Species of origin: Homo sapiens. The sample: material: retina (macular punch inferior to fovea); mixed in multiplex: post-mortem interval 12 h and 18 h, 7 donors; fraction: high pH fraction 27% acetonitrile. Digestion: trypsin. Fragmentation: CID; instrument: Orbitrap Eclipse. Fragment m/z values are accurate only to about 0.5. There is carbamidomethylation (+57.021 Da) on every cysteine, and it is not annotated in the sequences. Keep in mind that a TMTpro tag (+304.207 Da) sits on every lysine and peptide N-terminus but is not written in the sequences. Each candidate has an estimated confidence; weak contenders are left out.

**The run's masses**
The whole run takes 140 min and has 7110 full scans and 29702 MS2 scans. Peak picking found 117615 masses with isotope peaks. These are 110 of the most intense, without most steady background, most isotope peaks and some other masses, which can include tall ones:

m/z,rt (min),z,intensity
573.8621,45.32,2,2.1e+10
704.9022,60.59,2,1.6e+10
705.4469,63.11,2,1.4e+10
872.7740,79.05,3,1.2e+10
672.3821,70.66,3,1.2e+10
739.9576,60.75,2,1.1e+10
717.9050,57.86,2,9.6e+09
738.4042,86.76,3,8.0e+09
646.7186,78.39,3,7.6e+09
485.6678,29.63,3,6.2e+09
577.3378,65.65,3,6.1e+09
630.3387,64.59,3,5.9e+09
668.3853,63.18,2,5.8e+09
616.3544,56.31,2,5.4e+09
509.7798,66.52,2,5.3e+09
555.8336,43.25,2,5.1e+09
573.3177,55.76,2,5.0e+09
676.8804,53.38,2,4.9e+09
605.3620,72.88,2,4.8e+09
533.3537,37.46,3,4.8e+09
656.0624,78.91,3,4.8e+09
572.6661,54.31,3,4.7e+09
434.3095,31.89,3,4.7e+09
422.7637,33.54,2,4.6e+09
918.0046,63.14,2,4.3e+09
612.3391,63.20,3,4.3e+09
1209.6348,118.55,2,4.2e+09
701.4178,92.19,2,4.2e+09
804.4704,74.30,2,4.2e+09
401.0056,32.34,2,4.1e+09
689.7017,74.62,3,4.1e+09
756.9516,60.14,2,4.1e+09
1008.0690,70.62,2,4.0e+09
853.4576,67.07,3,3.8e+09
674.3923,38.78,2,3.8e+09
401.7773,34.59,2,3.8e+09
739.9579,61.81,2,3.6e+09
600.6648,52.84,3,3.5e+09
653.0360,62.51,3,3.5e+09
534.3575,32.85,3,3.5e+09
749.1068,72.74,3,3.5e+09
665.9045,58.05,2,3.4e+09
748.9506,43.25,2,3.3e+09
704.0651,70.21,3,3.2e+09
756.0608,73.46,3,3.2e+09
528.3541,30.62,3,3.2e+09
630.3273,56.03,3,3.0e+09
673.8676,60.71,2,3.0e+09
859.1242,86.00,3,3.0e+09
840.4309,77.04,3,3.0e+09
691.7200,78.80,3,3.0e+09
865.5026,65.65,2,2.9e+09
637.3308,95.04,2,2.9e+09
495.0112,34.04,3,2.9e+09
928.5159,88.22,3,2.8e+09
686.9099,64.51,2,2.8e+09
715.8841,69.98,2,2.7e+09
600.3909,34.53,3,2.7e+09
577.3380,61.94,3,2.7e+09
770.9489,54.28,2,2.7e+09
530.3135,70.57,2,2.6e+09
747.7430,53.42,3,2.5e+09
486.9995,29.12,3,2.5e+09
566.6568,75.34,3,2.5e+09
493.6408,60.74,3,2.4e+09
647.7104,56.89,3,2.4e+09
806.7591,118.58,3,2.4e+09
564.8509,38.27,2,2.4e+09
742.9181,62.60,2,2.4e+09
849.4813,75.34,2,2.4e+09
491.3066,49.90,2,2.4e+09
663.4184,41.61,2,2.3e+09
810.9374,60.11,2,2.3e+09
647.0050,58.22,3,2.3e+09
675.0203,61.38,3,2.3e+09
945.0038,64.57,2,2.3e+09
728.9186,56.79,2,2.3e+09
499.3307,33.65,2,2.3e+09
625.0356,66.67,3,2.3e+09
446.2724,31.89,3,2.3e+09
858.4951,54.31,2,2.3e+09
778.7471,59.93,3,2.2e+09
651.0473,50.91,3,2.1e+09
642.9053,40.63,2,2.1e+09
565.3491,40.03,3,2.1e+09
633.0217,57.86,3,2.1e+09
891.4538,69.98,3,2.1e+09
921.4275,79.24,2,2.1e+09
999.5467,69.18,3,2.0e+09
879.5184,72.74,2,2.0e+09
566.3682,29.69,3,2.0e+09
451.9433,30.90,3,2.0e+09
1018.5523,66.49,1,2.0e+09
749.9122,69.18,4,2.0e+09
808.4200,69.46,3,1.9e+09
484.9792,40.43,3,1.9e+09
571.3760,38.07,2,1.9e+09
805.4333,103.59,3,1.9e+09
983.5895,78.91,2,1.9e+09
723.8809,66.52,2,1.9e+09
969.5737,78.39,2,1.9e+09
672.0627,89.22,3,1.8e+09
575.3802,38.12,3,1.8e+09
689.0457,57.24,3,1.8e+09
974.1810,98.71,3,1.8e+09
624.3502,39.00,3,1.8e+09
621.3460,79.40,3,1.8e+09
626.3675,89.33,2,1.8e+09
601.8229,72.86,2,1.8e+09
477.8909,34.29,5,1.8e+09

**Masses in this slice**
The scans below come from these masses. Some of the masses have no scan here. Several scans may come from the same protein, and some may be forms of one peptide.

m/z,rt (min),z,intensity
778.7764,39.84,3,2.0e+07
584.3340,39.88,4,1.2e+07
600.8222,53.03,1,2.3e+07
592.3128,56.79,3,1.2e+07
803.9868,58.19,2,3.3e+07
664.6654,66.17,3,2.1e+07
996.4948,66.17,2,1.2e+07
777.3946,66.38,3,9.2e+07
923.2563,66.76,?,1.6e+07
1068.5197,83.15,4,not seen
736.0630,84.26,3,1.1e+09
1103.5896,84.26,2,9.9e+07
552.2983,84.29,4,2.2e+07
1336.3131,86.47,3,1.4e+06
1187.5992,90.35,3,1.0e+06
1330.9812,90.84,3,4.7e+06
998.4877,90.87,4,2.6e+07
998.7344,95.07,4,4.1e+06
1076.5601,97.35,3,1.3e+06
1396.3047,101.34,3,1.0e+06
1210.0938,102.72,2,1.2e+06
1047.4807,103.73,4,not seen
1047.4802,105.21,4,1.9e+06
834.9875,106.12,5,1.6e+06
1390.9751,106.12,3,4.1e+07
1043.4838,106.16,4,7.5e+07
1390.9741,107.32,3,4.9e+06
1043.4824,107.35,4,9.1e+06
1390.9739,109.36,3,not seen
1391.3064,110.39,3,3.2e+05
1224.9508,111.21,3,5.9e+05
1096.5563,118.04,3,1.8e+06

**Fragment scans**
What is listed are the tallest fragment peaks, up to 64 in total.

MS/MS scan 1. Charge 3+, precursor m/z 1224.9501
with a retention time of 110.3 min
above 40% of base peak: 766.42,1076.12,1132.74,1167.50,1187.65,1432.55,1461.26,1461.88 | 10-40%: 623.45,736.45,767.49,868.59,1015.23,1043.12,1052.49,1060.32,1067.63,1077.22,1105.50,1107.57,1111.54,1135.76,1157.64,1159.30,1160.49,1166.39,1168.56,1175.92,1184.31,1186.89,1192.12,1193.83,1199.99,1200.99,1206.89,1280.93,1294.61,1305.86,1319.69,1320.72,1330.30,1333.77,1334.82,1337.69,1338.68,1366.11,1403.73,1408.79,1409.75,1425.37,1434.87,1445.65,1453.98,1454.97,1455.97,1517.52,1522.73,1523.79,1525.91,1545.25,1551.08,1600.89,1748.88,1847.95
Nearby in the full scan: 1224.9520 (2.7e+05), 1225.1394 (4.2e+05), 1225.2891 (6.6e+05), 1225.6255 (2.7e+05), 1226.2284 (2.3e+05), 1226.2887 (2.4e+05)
Ion assignments: 623.45 (y3) | 736.45 (y4) | 1052.49 (y7) | 1167.50 (y8) | 1280.93 (y9) | 1337.69 (y10) | 1408.79 (y11) | 1294.61 (b8) | 1409.75 (b9) | 1522.73 (b10) | 1319.69 (y10-H2O) | 1159.30 (b18-H2O 2+) | 1187.65 (b19-H2O 2+) | 1330.30 (b22-H2O 2+) | 1168.56 (y8 M+1) | 1338.68 (y10 M+1) | 1523.79 (b10 M+1)
Peptide: GYAFCEYVDINVTDQAIAGLN(+0.98)GMQLGDK isolated at M+1 [highly likely, 90%]
From: Splicing factor U2AF 65 kDa subunit (U2AF2, P26368)

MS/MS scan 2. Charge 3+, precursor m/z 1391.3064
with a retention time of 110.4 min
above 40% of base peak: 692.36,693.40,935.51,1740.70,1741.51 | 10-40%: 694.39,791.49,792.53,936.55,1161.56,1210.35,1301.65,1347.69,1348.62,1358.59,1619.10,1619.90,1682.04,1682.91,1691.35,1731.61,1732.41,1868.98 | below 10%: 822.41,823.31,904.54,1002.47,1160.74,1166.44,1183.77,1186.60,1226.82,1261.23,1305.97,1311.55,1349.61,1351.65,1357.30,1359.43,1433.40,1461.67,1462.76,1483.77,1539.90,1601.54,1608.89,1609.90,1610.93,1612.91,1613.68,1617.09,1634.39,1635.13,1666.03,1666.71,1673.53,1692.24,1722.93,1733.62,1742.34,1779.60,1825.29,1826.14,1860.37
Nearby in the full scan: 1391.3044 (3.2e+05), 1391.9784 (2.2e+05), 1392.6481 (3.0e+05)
Ion assignments: 692.36 (y6) | 791.49 (y7) | 904.54 (y8) | 1619.10 (y29 2+) | 822.41 (b4) | 935.51 (b5) | 1161.56 (b7) | 1347.69 (b8) | 1461.67 (b9) | 1608.89 (b10) | 1634.39 (b26 2+) | 1740.70 (b28 2+) | 1183.77 (b18-H2O 2+) | 1682.04 (b27-H2O 2+) | 823.31 (b4 M+1) | 936.55 (b5 M+1) | 1348.62 (b8 M+1) | 1609.90 (b10 M+1)
Peptide: CVEELPEWNFDGSSTLQSEGSNSDMYLVPAAMFR isolated at M+1 [about even, 50%]; CVEELPEWN(+0.98)FDGSSTLQSEGSNSDMYLVPAAMFR [less likely, 20%]; CVEELPEWNFDGSSTLQSEGSN(+0.98)SDMYLVPAAMFR [less likely, 10%]; CVEELPEWNFDGSSTLQ(+0.98)SEGSNSDMYLVPAAMFR [less likely, 5%]
From: Glutamine synthetase (GLUL, P15104)

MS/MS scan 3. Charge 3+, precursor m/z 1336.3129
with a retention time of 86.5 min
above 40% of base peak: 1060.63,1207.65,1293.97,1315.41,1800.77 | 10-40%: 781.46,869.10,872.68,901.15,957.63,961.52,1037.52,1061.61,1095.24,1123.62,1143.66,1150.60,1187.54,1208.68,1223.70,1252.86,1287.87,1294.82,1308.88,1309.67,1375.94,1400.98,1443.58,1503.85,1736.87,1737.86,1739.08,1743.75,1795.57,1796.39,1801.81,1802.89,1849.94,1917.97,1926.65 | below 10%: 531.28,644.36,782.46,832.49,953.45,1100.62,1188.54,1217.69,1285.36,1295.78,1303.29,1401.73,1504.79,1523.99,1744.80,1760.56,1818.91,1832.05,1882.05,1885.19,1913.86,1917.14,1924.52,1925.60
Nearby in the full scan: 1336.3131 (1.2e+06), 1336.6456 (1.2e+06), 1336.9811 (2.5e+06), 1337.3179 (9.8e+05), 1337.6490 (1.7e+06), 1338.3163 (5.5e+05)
Ion assignments: 531.28 (y4) | 644.36 (y5) | 781.46 (y6) | 953.45 (y8) | 1100.62 (y9) | 1187.54 (y10) | 1743.75 (y15) | 1800.77 (y16) | 901.15 (y16 2+) | 1913.86 (y17) | 957.63 (y17 2+) | 1252.86 (y21 2+) | 1400.98 (y24 2+) | 1523.99 (y26 2+) | 1795.57 (y32 2+) | 832.49 (b6) | 961.52 (b7) | 1060.63 (b8) | 1207.65 (b9) | 1503.85 (b12) | 1818.91 (b14) | 1739.08 (b29 2+) | 1832.05 (b30 2+) | 1917.14 (b32 2+) | 1150.60 (y20-H2O 2+) | 1123.62 (b18-H2O 2+) | 1401.73 (b23-H2O 2+) | 1095.24 (y19 2+ or b17-H2O 2+) | 782.46 (y6 M+1) | 1061.61 (b8 M+1) | 1188.54 (y10 M+1) | 1208.68 (b9 M+1) | 1504.79 (b12 M+1) | 1744.80 (y15 M+1) | 1801.81 (y16 M+1)
Peptide: IAGTNAEVM(+15.99)PAQWEFQIGPCEGISM(+15.99)GDHLWVAR [almost certain, 99%]
From: Glutamine synthetase (GLUL, P15104)

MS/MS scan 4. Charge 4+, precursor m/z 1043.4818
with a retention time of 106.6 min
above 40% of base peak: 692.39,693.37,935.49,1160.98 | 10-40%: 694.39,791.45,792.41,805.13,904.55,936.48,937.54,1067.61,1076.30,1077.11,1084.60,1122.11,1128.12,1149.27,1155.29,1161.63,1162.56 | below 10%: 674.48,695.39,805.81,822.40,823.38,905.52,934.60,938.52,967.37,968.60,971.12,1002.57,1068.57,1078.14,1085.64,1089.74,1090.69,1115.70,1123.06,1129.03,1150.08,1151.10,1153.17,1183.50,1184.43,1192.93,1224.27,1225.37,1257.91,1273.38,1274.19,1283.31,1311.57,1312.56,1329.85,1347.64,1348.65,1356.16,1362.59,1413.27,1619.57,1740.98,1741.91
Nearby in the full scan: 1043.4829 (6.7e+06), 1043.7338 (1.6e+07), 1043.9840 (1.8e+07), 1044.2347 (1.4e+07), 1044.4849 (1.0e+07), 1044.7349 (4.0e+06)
Ion assignments: 692.39 (y6) | 791.45 (y7) | 904.55 (y8) | 1067.61 (y9) | 822.40 (b4) | 935.49 (b5) | 1161.63 (b7) | 1347.64 (b8) | 805.13 (b10 2+) | 934.60 (b13 2+) | 1149.27 (b17 2+) | 792.41 (y7 M+1) | 905.52 (y8 M+1) | 936.48 (b5 M+1) | 1068.57 (y9 M+1) | 1162.56 (b7 M+1)
Peptide: CVEELPEWNFDGSSTLQSEGSNSDMYLVPAAMFR [highly likely, 90%]
From: Glutamine synthetase (GLUL, P15104)

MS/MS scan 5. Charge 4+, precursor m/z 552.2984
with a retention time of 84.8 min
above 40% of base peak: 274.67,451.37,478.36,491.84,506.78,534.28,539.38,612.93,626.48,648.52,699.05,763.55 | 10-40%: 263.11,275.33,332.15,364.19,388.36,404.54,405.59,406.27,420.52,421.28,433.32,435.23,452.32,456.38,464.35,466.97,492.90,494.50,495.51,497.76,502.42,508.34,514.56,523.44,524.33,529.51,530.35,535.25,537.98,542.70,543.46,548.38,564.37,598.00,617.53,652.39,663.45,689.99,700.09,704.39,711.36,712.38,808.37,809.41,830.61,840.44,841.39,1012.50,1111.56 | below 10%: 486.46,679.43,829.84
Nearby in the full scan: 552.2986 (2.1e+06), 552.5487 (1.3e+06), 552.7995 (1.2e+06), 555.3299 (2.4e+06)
Ion assignments: 451.37 (y1) | 274.67 (y2 2+) | 663.45 (y3) | 456.38 (y5 2+) | 491.84 (y6 2+) | 598.00 (y8 2+) | 626.48 (y9 2+) | 564.37 (b2) | 808.37 (b4) | 1012.50 (b6) | 1111.56 (b7) | 612.93 (b8 2+) | 648.52 (b9 2+) | 699.05 (b10 2+) | 829.84 (b12 2+) | 433.32 (y1-H2O) | 530.35 (y2-H2O) | 763.55 (b11-H2O 2+) | 548.38 (y2 or y7 2+) | 452.32 (y1 M+1) | 809.41 (b4 M+1)
Peptide: VCEDFGVIATFDPK [almost certain, 99%]
From: Glutamine synthetase (GLUL, P15104)

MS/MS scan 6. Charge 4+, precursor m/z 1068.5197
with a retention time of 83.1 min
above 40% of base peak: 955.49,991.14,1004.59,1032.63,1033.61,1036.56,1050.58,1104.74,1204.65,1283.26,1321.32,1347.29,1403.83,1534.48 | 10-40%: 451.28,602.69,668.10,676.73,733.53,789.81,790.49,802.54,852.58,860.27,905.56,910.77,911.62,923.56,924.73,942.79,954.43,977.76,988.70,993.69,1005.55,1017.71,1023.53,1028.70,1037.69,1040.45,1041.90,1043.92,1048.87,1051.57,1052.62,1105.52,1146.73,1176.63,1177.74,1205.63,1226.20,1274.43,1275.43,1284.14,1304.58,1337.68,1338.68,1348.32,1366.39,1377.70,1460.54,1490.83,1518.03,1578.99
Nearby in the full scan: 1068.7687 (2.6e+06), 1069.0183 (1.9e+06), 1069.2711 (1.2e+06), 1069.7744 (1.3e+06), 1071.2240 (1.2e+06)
Ion assignments: 905.56 (y8) | 1036.56 (y9) | 1204.65 (y11) | 802.54 (y15 2+) | 1032.63 (y19 2+) | 1226.20 (y22 2+) | 1283.26 (y23 2+) | 1347.29 (y24 2+) | 1403.83 (y25 2+) | 1460.54 (y26 2+) | 1518.03 (y27 2+) | 1050.58 (y28 3+) | 852.58 (b5) | 923.56 (b6) | 733.53 (b11 2+) | 1578.99 (b12) | 1534.48 (b25 2+) | 1037.69 (y9 M+1) | 1205.63 (y11 M+1)
Peptide: ELFASALSNDLLQNCQVSEEDGRGEPAMESSQIVSR [almost certain, 99%]
From: Pericentriolar material 1 protein (PCM1, Q15154)

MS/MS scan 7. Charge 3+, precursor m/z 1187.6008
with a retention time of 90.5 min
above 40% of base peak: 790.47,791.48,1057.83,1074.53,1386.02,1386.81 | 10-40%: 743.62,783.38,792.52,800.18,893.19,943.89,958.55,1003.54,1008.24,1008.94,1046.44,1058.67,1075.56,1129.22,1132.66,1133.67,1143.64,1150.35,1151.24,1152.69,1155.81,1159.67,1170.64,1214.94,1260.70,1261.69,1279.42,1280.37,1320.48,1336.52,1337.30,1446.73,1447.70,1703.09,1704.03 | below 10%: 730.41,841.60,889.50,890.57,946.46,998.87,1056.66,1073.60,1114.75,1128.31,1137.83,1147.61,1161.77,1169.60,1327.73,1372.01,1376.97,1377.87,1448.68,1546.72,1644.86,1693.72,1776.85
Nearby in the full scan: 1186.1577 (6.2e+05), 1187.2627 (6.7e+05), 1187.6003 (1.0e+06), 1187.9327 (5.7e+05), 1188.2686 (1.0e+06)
Ion assignments: 790.47 (y8) | 889.50 (y9) | 1003.54 (y10) | 1132.66 (y11) | 1260.70 (y12) | 1446.73 (y13) | 743.62 (b7 2+) | 800.18 (b8 2+) | 893.19 (b9 2+) | 1008.24 (b11 2+) | 1057.83 (b12 2+) | 1214.94 (b14 2+) | 1279.42 (b15 2+) | 1336.52 (b16 2+) | 1386.02 (b17 2+) | 1693.72 (b24 2+) | 791.48 (y8 M+1) | 1447.70 (y13 M+1)
Peptide: SEKEECNLWTEVWQENVPGSFGGIR isolated at M+1 [more likely than not, 70%]; SEKEECNLWTEVWQ(+0.98)ENVPGSFGGIR [less likely, 15%]; SEKEECN(+0.98)LWTEVWQENVPGSFGGIR [less likely, 15%]
From: Proteasome adapter and scaffold protein ECM29 (ECPAS, Q5VYK3)

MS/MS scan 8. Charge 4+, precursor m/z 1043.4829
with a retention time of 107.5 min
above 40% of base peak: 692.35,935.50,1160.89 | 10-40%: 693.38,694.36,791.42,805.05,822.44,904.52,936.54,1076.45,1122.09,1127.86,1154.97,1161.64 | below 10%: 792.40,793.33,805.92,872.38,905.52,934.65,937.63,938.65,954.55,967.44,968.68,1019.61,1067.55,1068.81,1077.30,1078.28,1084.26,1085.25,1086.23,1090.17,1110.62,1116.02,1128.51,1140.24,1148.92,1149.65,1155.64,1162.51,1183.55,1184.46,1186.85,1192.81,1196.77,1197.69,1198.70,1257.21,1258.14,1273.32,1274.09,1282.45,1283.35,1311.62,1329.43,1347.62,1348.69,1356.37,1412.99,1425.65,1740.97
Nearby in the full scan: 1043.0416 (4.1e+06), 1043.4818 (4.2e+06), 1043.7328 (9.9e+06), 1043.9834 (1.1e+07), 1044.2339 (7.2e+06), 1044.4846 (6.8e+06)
The same precursor as scan 4. Recurring here: scan 4's b8, b10 2+, b13 2+, b17 2+, y6, y7, y8 and y9.
Ion assignments: 692.35 (y6) | 791.42 (y7) | 904.52 (y8) | 1067.55 (y9) | 1282.45 (y24 2+) | 822.44 (b4) | 935.50 (b5) | 1161.64 (b7) | 1347.62 (b8) | 805.05 (b10 2+) | 934.65 (b13 2+) | 1148.92 (b17 2+) | 1257.21 (b19 2+) | 1183.55 (b18-H2O 2+) | 792.40 (y7 M+1) | 905.52 (y8 M+1) | 936.54 (b5 M+1) | 1162.51 (b7 M+1) | 1348.69 (b8 M+1)
Peptide: CVEELPEWNFDGSSTLQSEGSNSDMYLVPAAMFR [highly likely, 90%]
From: Glutamine synthetase (GLUL, P15104)

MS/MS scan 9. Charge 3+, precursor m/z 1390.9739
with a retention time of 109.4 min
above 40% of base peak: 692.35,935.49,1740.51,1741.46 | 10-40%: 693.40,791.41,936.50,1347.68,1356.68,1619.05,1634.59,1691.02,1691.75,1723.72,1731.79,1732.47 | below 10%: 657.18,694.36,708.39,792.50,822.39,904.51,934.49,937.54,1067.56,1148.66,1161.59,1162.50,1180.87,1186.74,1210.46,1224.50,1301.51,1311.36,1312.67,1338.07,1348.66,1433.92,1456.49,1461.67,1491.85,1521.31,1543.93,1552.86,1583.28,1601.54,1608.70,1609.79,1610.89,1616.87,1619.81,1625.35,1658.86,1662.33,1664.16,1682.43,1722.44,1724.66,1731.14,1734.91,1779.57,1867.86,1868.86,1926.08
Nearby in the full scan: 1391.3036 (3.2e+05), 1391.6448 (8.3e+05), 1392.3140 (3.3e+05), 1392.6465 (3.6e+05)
Same neutral mass as scan 4, in a different charge state, but 3 min later. The peaks in common include scan 4's b4, b5, b7, b8, y6, y7, y8 and y9.
Ion assignments: 692.35 (y6) | 791.41 (y7) | 904.51 (y8) | 1067.56 (y9) | 1658.86 (y15) | 1224.50 (y23 2+) | 1619.05 (y29 2+) | 822.39 (b4) | 935.49 (b5) | 1161.59 (b7) | 1347.68 (b8) | 1461.67 (b9) | 1608.70 (b10) | 1723.72 (b11) | 1867.86 (b13) | 1552.86 (b25 2+) | 1634.59 (b26 2+) | 1691.02 (b27 2+) | 1740.51 (b28 2+) | 1609.79 (y29-H2O 2+) | 1625.35 (b26-H2O 2+) | 792.50 (y7 M+1) | 936.50 (b5 M+1) | 1162.50 (b7 M+1) | 1348.66 (b8 M+1) | 1724.66 (b11 M+1) | 1868.86 (b13 M+1)
Peptide: CVEELPEWNFDGSSTLQSEGSNSDMYLVPAAMFR [almost certain, 99%]
From: Glutamine synthetase (GLUL, P15104)

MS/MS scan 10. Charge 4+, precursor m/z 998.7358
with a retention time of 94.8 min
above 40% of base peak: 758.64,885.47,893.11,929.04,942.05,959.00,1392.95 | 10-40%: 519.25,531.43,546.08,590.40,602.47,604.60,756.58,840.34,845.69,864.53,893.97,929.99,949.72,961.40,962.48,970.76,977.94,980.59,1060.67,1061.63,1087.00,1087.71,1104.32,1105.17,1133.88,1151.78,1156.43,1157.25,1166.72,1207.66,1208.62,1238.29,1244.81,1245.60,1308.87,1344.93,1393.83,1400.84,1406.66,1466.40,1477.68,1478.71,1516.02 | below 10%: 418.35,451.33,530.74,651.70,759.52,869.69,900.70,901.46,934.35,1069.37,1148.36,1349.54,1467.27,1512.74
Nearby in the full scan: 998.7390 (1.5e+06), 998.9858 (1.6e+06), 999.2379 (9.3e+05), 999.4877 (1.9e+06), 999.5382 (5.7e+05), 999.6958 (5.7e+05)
Ion assignments: 531.43 (y4) | 864.53 (y15 2+) | 893.11 (y16 2+) | 949.72 (y17 2+) | 1087.00 (y19 2+) | 1151.78 (y20 2+) | 1244.81 (y21 2+) | 1308.87 (y22 2+) | 1392.95 (y24 2+) | 929.04 (y24 3+) | 1466.40 (y25 2+) | 977.94 (y25 3+) | 1516.02 (y26 2+) | 418.35 (b1) | 961.40 (b7) | 1060.67 (b8) | 1207.66 (b9) | 1104.32 (b17 2+) | 1061.63 (b8 M+1)
Peptide: IAGTNAEVM(+15.99)PAQWEFQIGPCEGISMGDHLWVAR isolated at M+1 [about even, 45%]; IAGTN(+0.98)AEVM(+15.99)PAQWEFQIGPCEGISMGDHLWVAR [less likely, 30%]; IAGTNAEVM(+15.99)PAQ(+0.98)WEFQIGPCEGISMGDHLWVAR [less likely, 10%]
From: Glutamine synthetase (GLUL, P15104)

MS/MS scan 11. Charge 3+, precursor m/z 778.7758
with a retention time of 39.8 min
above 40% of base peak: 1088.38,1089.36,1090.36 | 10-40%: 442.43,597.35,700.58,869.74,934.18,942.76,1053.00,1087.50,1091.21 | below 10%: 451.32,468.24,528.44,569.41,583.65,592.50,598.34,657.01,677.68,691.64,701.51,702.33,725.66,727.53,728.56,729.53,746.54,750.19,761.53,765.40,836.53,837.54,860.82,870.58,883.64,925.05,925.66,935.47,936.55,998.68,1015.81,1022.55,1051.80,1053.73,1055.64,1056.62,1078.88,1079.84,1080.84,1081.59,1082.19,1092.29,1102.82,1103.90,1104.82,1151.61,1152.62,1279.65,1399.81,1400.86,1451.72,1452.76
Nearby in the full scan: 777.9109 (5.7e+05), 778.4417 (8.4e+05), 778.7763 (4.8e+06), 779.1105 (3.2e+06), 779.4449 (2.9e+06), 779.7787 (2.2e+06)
Ion assignments: 451.32 (y1) | 883.64 (y2) | 442.43 (y2 2+) | 998.68 (y3) | 1055.64 (y4) | 528.44 (y4 2+) | 592.50 (y5 2+) | 657.01 (y6 2+) | 1399.81 (y7) | 700.58 (y7 2+) | 750.19 (y8 2+) | 869.74 (y11 2+) | 934.18 (y12 2+) | 468.24 (b1) | 597.35 (b2) | 765.40 (b4) | 836.53 (b5) | 935.47 (b6) | 1022.55 (b7) | 1151.61 (b8) | 1279.65 (b9) | 1451.72 (b11) | 942.76 (b12 2+) | 569.41 (a2) | 598.34 (b2 M+1) | 837.54 (b5 M+1) | 936.55 (b6 M+1) | 1056.62 (y4 M+1) | 1152.62 (b8 M+1) | 1400.86 (y7 M+1) | 1452.76 (b11 M+1)
Peptide: YEPAAVSEQGDKK [almost certain, 99%]
From: Sodium/potassium-transporting ATPase subunit alpha-1 (ATP1A1, P05023)

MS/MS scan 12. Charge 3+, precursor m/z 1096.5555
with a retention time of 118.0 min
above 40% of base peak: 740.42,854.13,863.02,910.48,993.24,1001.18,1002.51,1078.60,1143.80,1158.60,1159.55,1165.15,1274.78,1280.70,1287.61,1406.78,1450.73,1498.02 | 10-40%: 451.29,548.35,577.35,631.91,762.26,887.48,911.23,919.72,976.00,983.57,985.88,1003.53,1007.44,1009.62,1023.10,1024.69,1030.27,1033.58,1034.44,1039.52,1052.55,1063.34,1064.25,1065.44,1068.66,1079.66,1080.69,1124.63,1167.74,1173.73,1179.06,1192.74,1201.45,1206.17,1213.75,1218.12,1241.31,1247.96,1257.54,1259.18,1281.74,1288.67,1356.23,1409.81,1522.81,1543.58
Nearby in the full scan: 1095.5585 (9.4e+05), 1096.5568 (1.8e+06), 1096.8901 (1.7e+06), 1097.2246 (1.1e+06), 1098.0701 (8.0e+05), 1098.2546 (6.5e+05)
Ion assignments: 577.35 (y5) | 740.42 (y6) | 887.48 (y7) | 1002.51 (y8) | 1158.60 (y10) | 1287.61 (y11) | 1450.73 (y12) | 1009.62 (b7) | 1080.69 (b8) | 1167.74 (b9) | 1280.70 (b10) | 1409.81 (b11) | 1522.81 (b12) | 863.02 (b14 2+) | 919.72 (b15 2+) | 1001.18 (b16 2+) | 1065.44 (b17 2+) | 1143.80 (b19 2+) | 1201.45 (b20 2+) | 1274.78 (b21 2+) | 1356.23 (b22 2+) | 1406.78 (b23 2+) | 854.13 (b14-H2O 2+) | 910.48 (b15-H2O 2+) | 1003.53 (y8 M+1) | 1159.55 (y10 M+1) | 1281.74 (b10 M+1) | 1288.67 (y11 M+1)
Peptide: TLSSSTQASIEIDSLYEGVDFYTSITR [almost certain, 99%]
From: Heat shock-related 70 kDa protein 2 (HSPA2, P54652)

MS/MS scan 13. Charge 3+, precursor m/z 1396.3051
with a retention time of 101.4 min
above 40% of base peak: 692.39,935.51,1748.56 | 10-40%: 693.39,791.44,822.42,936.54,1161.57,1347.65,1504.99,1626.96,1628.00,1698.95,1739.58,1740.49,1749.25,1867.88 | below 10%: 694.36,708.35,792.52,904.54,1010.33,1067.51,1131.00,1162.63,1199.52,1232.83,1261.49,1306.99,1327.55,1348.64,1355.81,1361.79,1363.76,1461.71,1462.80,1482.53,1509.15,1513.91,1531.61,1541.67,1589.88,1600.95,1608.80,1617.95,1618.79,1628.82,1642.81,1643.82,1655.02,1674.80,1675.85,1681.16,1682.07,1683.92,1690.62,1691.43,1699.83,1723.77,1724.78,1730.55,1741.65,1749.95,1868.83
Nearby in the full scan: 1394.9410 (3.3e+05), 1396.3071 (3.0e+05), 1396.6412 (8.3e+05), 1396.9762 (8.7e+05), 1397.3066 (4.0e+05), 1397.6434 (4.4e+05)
Compared with scan 8, the neutral mass is about 15.99 Da heavier. The peaks in common include scan 8's b4, b5, b7, b8, y6, y7, y8 and y9.
Ion assignments: 692.39 (y6) | 791.44 (y7) | 904.54 (y8) | 1067.51 (y9) | 1674.80 (y15) | 1232.83 (y23 2+) | 1363.76 (y25 2+) | 1513.91 (y27 2+) | 1626.96 (y29 2+) | 822.42 (b4) | 935.51 (b5) | 1161.57 (b7) | 1347.65 (b8) | 1461.71 (b9) | 1608.80 (b10) | 1723.77 (b11) | 1867.88 (b13) | 1698.95 (b27 2+) | 1748.56 (b28 2+) | 1739.58 (b28-H2O 2+ or y31-NH3 2+) | 792.52 (y7 M+1) | 936.54 (b5 M+1) | 1162.63 (b7 M+1) | 1348.64 (b8 M+1) | 1462.80 (b9 M+1) | 1675.85 (y15 M+1) | 1724.78 (b11 M+1) | 1868.83 (b13 M+1)
Peptide: CVEELPEWNFDGSSTLQSEGSNSDM(+15.99)YLVPAAMFR [almost certain, 99%]
From: Glutamine synthetase (GLUL, P15104)

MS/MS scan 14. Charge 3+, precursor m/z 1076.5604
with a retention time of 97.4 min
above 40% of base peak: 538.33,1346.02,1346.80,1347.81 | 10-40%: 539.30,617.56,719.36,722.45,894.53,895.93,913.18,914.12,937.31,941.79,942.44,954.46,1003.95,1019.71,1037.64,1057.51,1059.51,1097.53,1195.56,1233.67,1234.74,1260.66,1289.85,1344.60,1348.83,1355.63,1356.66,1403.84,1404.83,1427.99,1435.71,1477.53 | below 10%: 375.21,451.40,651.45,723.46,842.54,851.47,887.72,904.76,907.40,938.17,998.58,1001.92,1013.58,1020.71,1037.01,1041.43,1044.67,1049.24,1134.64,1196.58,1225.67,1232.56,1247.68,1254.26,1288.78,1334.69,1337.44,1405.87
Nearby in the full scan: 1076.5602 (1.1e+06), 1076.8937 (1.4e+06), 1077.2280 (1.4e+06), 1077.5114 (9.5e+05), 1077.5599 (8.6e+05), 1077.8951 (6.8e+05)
Ion assignments: 375.21 (y3) | 538.33 (y4) | 651.45 (y5) | 722.45 (y6) | 851.47 (y7) | 1037.64 (y9) | 1195.56 (y11) | 1355.63 (y12) | 913.18 (y16 2+) | 941.79 (y17 2+) | 1019.71 (b7) | 1134.64 (b8) | 1233.67 (b9) | 617.56 (b9 2+) | 1346.80 (b10) | 1403.84 (b11) | 887.72 (b14 2+) | 937.31 (b15 2+) | 1346.02 (b23 2+) | 539.30 (y4 M+1) | 723.46 (y6 M+1) | 1196.58 (y11 M+1) | 1234.74 (b9 M+1) | 1347.81 (b10 M+1) | 1356.66 (y12 M+1) | 1404.83 (b11 M+1)
Peptide: SLSVNTLDVLGPCLVCGTDAEAIYVTR [almost certain, 99%]
From: Nucleoporin Nup43 (NUP43, Q8NFH3)

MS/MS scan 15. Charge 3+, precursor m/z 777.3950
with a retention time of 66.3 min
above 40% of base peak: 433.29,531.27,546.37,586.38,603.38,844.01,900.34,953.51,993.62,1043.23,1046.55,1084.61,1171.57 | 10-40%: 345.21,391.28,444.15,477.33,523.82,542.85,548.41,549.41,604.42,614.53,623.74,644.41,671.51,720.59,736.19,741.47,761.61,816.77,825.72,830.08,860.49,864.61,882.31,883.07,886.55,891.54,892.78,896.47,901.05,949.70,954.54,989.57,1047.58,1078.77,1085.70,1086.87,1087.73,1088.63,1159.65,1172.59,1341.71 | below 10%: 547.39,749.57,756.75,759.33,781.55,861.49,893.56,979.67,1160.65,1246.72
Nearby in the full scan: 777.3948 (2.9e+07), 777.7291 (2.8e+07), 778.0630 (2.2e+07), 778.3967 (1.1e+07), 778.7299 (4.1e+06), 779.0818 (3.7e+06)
Relative to scan 3, this peptide measures about 1676.75 Da lighter. Recurring here: scan 3's y4, y5, y6 and y8. Moved by the same mass, divided by the ion's charge: that scan's b29 2+ to 900.34 (b14 2+ here), b30 2+ to 993.62 (b15 2+ here), b32 2+ to 1078.77 (b17 2+ here).
Ion assignments: 345.21 (y3) | 531.27 (y4) | 644.41 (y5) | 781.55 (y6) | 896.47 (y7) | 953.51 (y8) | 477.33 (y8 2+) | 1084.61 (y9) | 542.85 (y9 2+) | 1171.57 (y10) | 586.38 (y10 2+) | 1341.71 (y12) | 671.51 (y12 2+) | 736.19 (y13 2+) | 864.61 (y15 2+) | 949.70 (y17 2+) | 433.29 (b1) | 546.37 (b2) | 603.38 (b3) | 860.49 (b5) | 989.57 (b6) | 1046.55 (b7) | 1159.65 (b8) | 1246.72 (b9) | 623.74 (b9 2+) | 844.01 (b13 2+) | 900.34 (b14 2+) | 993.62 (b15 2+) | 1043.23 (b16 2+) | 1078.77 (b17 2+) | 891.54 (b14-H2O 2+) | 391.28 (y6 2+ or y10 3+) | 547.39 (b2 M+1) | 604.42 (b3 M+1) | 861.49 (b5 M+1) | 954.54 (y8 M+1) | 1047.58 (b7 M+1) | 1085.70 (y9 M+1) | 1160.65 (b8 M+1) | 1172.59 (y10 M+1)
Peptide: QIGPCEGISMGDHLWVAR [almost certain, 99%]
From: Glutamine synthetase (GLUL, P15104)

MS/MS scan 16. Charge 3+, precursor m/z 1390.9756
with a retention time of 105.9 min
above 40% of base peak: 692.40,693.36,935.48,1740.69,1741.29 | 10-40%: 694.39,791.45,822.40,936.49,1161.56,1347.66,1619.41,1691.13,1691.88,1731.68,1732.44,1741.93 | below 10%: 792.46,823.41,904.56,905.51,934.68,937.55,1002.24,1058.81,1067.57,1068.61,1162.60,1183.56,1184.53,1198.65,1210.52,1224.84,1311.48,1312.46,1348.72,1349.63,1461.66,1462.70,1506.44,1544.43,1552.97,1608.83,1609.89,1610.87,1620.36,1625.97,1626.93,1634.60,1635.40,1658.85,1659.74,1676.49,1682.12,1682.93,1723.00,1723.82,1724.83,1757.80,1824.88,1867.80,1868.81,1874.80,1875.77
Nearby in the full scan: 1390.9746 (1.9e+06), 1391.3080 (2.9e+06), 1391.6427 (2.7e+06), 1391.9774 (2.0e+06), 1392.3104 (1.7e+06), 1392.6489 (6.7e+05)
Same neutral mass as scan 8, in a different charge state, but 2 min earlier. The peaks in common include scan 8's b4, b5, b7, b8, y6, y7, y8 and y9.
Ion assignments: 692.40 (y6) | 791.45 (y7) | 904.56 (y8) | 1067.57 (y9) | 1198.65 (y10) | 1658.85 (y15) | 1874.80 (y17) | 822.40 (b4) | 935.48 (b5) | 1161.56 (b7) | 1347.66 (b8) | 1461.66 (b9) | 1608.83 (b10) | 1867.80 (b13) | 1691.13 (b27 2+) | 1740.69 (b28 2+) | 1183.56 (b18-H2O 2+) | 792.46 (y7 M+1) | 823.41 (b4 M+1) | 905.51 (y8 M+1) | 936.49 (b5 M+1) | 1162.60 (b7 M+1) | 1348.72 (b8 M+1) | 1659.74 (y15 M+1) | 1868.81 (b13 M+1) | 1875.77 (y17 M+1)
Peptide: CVEELPEWNFDGSSTLQSEGSNSDMYLVPAAMFR [almost certain, 99%]
From: Glutamine synthetase (GLUL, P15104)

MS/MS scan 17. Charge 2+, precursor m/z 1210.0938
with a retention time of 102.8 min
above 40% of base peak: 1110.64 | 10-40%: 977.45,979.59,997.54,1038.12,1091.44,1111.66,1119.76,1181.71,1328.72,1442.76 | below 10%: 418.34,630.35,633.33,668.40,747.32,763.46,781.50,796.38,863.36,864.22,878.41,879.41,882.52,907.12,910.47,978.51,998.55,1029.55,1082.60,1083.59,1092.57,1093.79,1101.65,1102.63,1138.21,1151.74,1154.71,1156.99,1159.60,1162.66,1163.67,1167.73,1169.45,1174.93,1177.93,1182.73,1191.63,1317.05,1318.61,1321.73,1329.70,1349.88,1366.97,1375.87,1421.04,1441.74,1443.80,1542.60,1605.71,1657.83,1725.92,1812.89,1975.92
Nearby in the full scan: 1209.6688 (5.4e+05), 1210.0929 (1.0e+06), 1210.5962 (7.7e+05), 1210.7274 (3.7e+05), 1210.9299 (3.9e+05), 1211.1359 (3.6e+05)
Ion assignments: 977.45 (y8) | 1091.44 (y9) | 1318.61 (y11) | 1605.71 (y13) | 418.34 (b1) | 630.35 (b3) | 1101.65 (b7) | 1328.72 (b9) | 1442.76 (b10) | 1725.92 (b13) | 1812.89 (b14) | 1975.92 (b15) | 747.32 (y6-H2O) | 863.36 (y7-NH3) | 796.38 (b5-H2O) | 978.51 (y8 M+1) | 1092.57 (y9 M+1) | 1102.63 (b7 M+1) | 1329.70 (b9 M+1) | 1443.80 (b10 M+1)
Peptide: IPDPSTWNLNPDASYVYY [almost certain, 99%]
From: Phosphoserine aminotransferase (PSAT1, Q9Y617)

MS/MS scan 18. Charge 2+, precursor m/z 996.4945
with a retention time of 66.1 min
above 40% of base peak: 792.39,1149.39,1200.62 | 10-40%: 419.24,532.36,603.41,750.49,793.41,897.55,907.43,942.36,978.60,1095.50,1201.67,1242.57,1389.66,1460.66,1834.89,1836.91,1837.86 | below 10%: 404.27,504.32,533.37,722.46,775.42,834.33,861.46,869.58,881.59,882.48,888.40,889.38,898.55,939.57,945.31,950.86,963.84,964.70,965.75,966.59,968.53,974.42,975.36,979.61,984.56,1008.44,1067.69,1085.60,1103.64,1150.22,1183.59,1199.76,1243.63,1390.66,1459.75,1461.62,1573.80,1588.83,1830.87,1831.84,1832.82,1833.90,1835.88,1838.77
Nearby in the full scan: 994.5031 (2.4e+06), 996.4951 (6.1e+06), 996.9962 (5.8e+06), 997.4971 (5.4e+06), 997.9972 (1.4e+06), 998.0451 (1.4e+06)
Ion assignments: 404.27 (y4) | 792.39 (y7) | 907.43 (y8) | 1008.44 (y9) | 1095.50 (y10) | 1242.57 (y11) | 1389.66 (y12) | 1460.66 (y13) | 1573.80 (y14) | 419.24 (b1) | 532.36 (b2) | 603.41 (b3) | 750.49 (b4) | 897.55 (b5) | 984.56 (b6) | 1085.60 (b7) | 1200.62 (b8) | 1459.75 (b10) | 1588.83 (b11) | 775.42 (y7-NH3) | 966.59 (b6-H2O) | 1067.69 (b7-H2O) | 1183.59 (b8-NH3) | 504.32 (a2) | 722.46 (a4) | 869.58 (a5) | 793.41 (y7 M+1) | 898.55 (b5 M+1) | 1201.67 (b8 M+1) | 1243.63 (y11 M+1) | 1390.66 (y12 M+1) | 1461.62 (y13 M+1)
Peptide: NIAFFSTN(+0.98)CVEGTAR [almost certain, 99%]
From: Sodium/potassium-transporting ATPase subunit alpha-1 (ATP1A1, P05023)

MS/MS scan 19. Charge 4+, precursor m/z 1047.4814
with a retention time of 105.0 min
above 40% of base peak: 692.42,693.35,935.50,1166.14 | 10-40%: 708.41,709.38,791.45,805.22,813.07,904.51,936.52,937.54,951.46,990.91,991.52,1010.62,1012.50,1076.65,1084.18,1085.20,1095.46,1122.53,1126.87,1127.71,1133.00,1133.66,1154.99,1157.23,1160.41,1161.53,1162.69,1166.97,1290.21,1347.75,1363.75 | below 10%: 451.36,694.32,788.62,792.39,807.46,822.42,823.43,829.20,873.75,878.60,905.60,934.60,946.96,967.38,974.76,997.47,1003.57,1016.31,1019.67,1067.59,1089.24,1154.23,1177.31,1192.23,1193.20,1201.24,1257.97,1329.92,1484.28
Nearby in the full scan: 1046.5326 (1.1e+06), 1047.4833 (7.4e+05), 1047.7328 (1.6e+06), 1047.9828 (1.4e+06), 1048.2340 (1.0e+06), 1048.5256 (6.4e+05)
Same neutral mass as scan 13, at another charge, but 4 min later. Recurring here: scan 13's b4, b5, b8, y6, y7, y8, y9 and y25 2+.
Ion assignments: 692.42 (y6) | 791.45 (y7) | 904.51 (y8) | 1067.59 (y9) | 1160.41 (y21 2+) | 1290.21 (y24 2+) | 1363.75 (y25 2+) | 822.42 (b4) | 935.50 (b5) | 1347.75 (b8) | 792.39 (y7 M+1) | 905.60 (y8 M+1) | 936.52 (b5 M+1)
Peptide: CVEELPEWNFDGSSTLQSEGSNSDM(+15.99)YLVPAAMFR [highly likely, 90%]
From: Glutamine synthetase (GLUL, P15104)

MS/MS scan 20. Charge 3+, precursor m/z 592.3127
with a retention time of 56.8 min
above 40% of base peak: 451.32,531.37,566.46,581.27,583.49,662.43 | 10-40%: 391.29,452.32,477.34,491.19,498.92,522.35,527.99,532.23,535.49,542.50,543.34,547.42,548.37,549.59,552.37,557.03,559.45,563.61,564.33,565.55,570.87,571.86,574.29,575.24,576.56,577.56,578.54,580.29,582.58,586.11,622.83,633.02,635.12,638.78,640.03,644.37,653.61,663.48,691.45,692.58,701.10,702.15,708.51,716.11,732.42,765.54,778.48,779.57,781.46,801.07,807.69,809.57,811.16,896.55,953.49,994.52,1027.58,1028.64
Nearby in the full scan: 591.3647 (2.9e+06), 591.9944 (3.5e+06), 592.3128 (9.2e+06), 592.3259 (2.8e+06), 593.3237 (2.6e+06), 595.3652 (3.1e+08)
Relative to scan 15, the neutral mass is about 555.25 Da lighter. The peaks in common include scan 15's y4, y5, y6, y7, y8 and y8 2+. Moved by the same mass, divided by the ion's charge: scan 15's b7 to 491.19 (b2 here), b9 to 691.45 (b4 here), b13 2+ to 566.46 (b8 2+ here), b14 2+ to 622.83 (b9 2+ here), b15 2+ to 716.11 (b10 2+ here).
Ion assignments: 531.37 (y4) | 644.37 (y5) | 781.46 (y6) | 896.55 (y7) | 953.49 (y8) | 477.34 (y8 2+) | 491.19 (b2) | 691.45 (b4) | 994.52 (b7) | 566.46 (b8 2+) | 622.83 (b9 2+) | 716.11 (b10 2+) | 765.54 (b11 2+) | 801.07 (b12 2+) | 391.29 (y6 2+ or y10 3+) | 532.23 (y4 M+1)
Peptide: EGISMGDHLWVAR [almost certain, 99%]
From: Glutamine synthetase (GLUL, P15104)

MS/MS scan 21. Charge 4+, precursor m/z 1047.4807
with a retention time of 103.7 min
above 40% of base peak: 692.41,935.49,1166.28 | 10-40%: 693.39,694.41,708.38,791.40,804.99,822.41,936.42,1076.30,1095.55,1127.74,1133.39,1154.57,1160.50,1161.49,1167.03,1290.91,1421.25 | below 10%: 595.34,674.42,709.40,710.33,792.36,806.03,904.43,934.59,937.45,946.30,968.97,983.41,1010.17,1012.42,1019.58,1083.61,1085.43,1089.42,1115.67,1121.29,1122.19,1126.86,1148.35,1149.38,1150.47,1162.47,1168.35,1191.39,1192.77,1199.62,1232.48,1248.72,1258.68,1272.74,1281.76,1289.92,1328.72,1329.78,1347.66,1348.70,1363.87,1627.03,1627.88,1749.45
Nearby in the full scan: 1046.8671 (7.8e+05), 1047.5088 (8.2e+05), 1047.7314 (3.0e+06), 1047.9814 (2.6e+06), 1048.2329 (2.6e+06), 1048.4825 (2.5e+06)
Same neutral mass as scan 13, at another charge, but 2 min later. Recurring here: scan 13's b4, b5, b8, y6, y7, y8, y23 2+ and y25 2+.
Ion assignments: 595.34 (y5) | 692.41 (y6) | 791.40 (y7) | 904.43 (y8) | 1010.17 (y18 2+) | 1160.50 (y21 2+) | 1232.48 (y23 2+) | 1363.87 (y25 2+) | 822.41 (b4) | 935.49 (b5) | 1347.66 (b8) | 804.99 (b10 2+) | 934.59 (b13 2+) | 1149.38 (b17 2+) | 1192.77 (b18 2+) | 792.36 (y7 M+1) | 936.42 (b5 M+1) | 1348.70 (b8 M+1)
Peptide: CVEELPEWNFDGSSTLQSEGSNSDM(+15.99)YLVPAAMFR [almost certain, 98%]
From: Glutamine synthetase (GLUL, P15104)

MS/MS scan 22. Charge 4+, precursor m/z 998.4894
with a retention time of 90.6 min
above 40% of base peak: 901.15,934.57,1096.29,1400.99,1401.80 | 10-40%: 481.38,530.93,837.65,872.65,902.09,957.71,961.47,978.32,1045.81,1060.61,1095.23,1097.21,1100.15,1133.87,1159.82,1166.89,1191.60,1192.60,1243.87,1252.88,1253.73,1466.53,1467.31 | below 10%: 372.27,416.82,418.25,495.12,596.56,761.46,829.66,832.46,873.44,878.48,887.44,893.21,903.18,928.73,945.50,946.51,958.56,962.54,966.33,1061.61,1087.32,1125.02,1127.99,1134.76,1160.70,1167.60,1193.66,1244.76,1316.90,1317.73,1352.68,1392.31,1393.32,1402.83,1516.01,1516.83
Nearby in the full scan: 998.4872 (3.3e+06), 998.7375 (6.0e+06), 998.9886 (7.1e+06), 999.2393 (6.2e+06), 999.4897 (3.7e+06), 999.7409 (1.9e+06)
Compared with scan 3, this peptide measures about 15.99 Da lighter. The peaks in common include scan 3's b6, b7, b8, y16 2+, y17 2+ and y24 2+. Moved by the same mass, divided by the ion's charge: that scan's b9 to 1191.60, y26 2+ to 1516.01.
Ion assignments: 901.15 (y16 2+) | 957.71 (y17 2+) | 1095.23 (y19 2+) | 1159.82 (y20 2+) | 1316.90 (y22 2+) | 1400.99 (y24 2+) | 934.57 (y24 3+) | 1466.53 (y25 2+) | 1516.01 (y26 2+) | 418.25 (b1) | 761.46 (b5) | 832.46 (b6) | 416.82 (b6 2+) | 961.47 (b7) | 481.38 (b7 2+) | 1060.61 (b8) | 1191.60 (b9) | 596.56 (b9 2+) | 837.65 (b13 2+) | 1096.29 (b17 2+) | 878.48 (y7-H2O) | 530.93 (b8 2+ or y4) | 1252.88 (y21 2+ or b20 2+) | 962.54 (b7 M+1) | 1061.61 (b8 M+1) | 1192.60 (b9 M+1)
Peptide: IAGTNAEVMPAQWEFQIGPCEGISM(+15.99)GDHLWVAR [almost certain, 98%]
From: Glutamine synthetase (GLUL, P15104)

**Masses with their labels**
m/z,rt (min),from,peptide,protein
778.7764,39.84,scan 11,YEPAAVSEQGDKK,ATP1A1
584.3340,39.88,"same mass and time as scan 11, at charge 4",YEPAAVSEQGDKK,ATP1A1
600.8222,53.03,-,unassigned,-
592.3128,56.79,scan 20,EGISMGDHLWVAR,GLUL
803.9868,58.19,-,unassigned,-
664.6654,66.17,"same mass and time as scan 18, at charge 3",NIAFFSTN(+0.98)CVEGTAR,ATP1A1
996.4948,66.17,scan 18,NIAFFSTN(+0.98)CVEGTAR,ATP1A1
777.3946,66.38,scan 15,QIGPCEGISMGDHLWVAR,GLUL
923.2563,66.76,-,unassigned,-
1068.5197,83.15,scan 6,ELFASALSNDLLQNCQVSEEDGRGEPAMESSQIVSR,PCM1
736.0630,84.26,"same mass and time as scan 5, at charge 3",VCEDFGVIATFDPK,GLUL
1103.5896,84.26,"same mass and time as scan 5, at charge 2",VCEDFGVIATFDPK,GLUL
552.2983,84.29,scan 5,VCEDFGVIATFDPK,GLUL
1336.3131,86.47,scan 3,IAGTNAEVM(+15.99)PAQWEFQIGPCEGISM(+15.99)GDHLWVAR,GLUL
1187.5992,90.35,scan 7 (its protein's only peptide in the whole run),SEKEECNLWTEVWQENVPGSFGGIR isolated at M+1 (uncertain),ECPAS (rests on one peptide)
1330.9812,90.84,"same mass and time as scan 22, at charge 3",IAGTNAEVMPAQWEFQIGPCEGISM(+15.99)GDHLWVAR,GLUL
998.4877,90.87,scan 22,IAGTNAEVMPAQWEFQIGPCEGISM(+15.99)GDHLWVAR,GLUL
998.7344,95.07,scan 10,IAGTNAEVM(+15.99)PAQWEFQIGPCEGISMGDHLWVAR isolated at M+1 (modification uncertain),GLUL
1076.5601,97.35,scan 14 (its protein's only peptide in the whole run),SLSVNTLDVLGPCLVCGTDAEAIYVTR,NUP43 (rests on one peptide)
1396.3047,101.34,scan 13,CVEELPEWNFDGSSTLQSEGSNSDM(+15.99)YLVPAAMFR,GLUL
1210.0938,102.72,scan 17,IPDPSTWNLNPDASYVYY,PSAT1
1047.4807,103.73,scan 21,CVEELPEWNFDGSSTLQSEGSNSDM(+15.99)YLVPAAMFR,GLUL
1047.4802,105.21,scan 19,CVEELPEWNFDGSSTLQSEGSNSDM(+15.99)YLVPAAMFR,GLUL
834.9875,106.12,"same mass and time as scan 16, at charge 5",CVEELPEWNFDGSSTLQSEGSNSDMYLVPAAMFR,GLUL
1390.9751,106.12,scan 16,CVEELPEWNFDGSSTLQSEGSNSDMYLVPAAMFR,GLUL
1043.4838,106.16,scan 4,CVEELPEWNFDGSSTLQSEGSNSDMYLVPAAMFR,GLUL
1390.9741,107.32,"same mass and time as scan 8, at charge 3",CVEELPEWNFDGSSTLQSEGSNSDMYLVPAAMFR,GLUL
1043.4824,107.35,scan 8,CVEELPEWNFDGSSTLQSEGSNSDMYLVPAAMFR,GLUL
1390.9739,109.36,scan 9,CVEELPEWNFDGSSTLQSEGSNSDMYLVPAAMFR,GLUL
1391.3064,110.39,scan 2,CVEELPEWNFDGSSTLQSEGSNSDMYLVPAAMFR isolated at M+1 (modification uncertain),GLUL
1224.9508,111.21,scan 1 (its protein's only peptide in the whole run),GYAFCEYVDINVTDQAIAGLN(+0.98)GMQLGDK isolated at M+1,U2AF2 (rests on one peptide)
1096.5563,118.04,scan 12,TLSSSTQASIEIDSLYEGVDFYTSITR,HSPA2

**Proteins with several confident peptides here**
- Scans 2, 3, 4, 5, 8, 9, 10, 13, 15, 16, 19, 20, 21 and 22: 5 peptides of Glutamine synthetase (GLUL, P15104). These scans cover residues 53-86, 190-222 and 228-241 of its 373 residues.
- Scans 11 and 18: 2 peptides of Sodium/potassium-transporting ATPase subunit alpha-1 (ATP1A1, P05023). These scans cover residues 10-22 and 241-255 of its 1023 residues.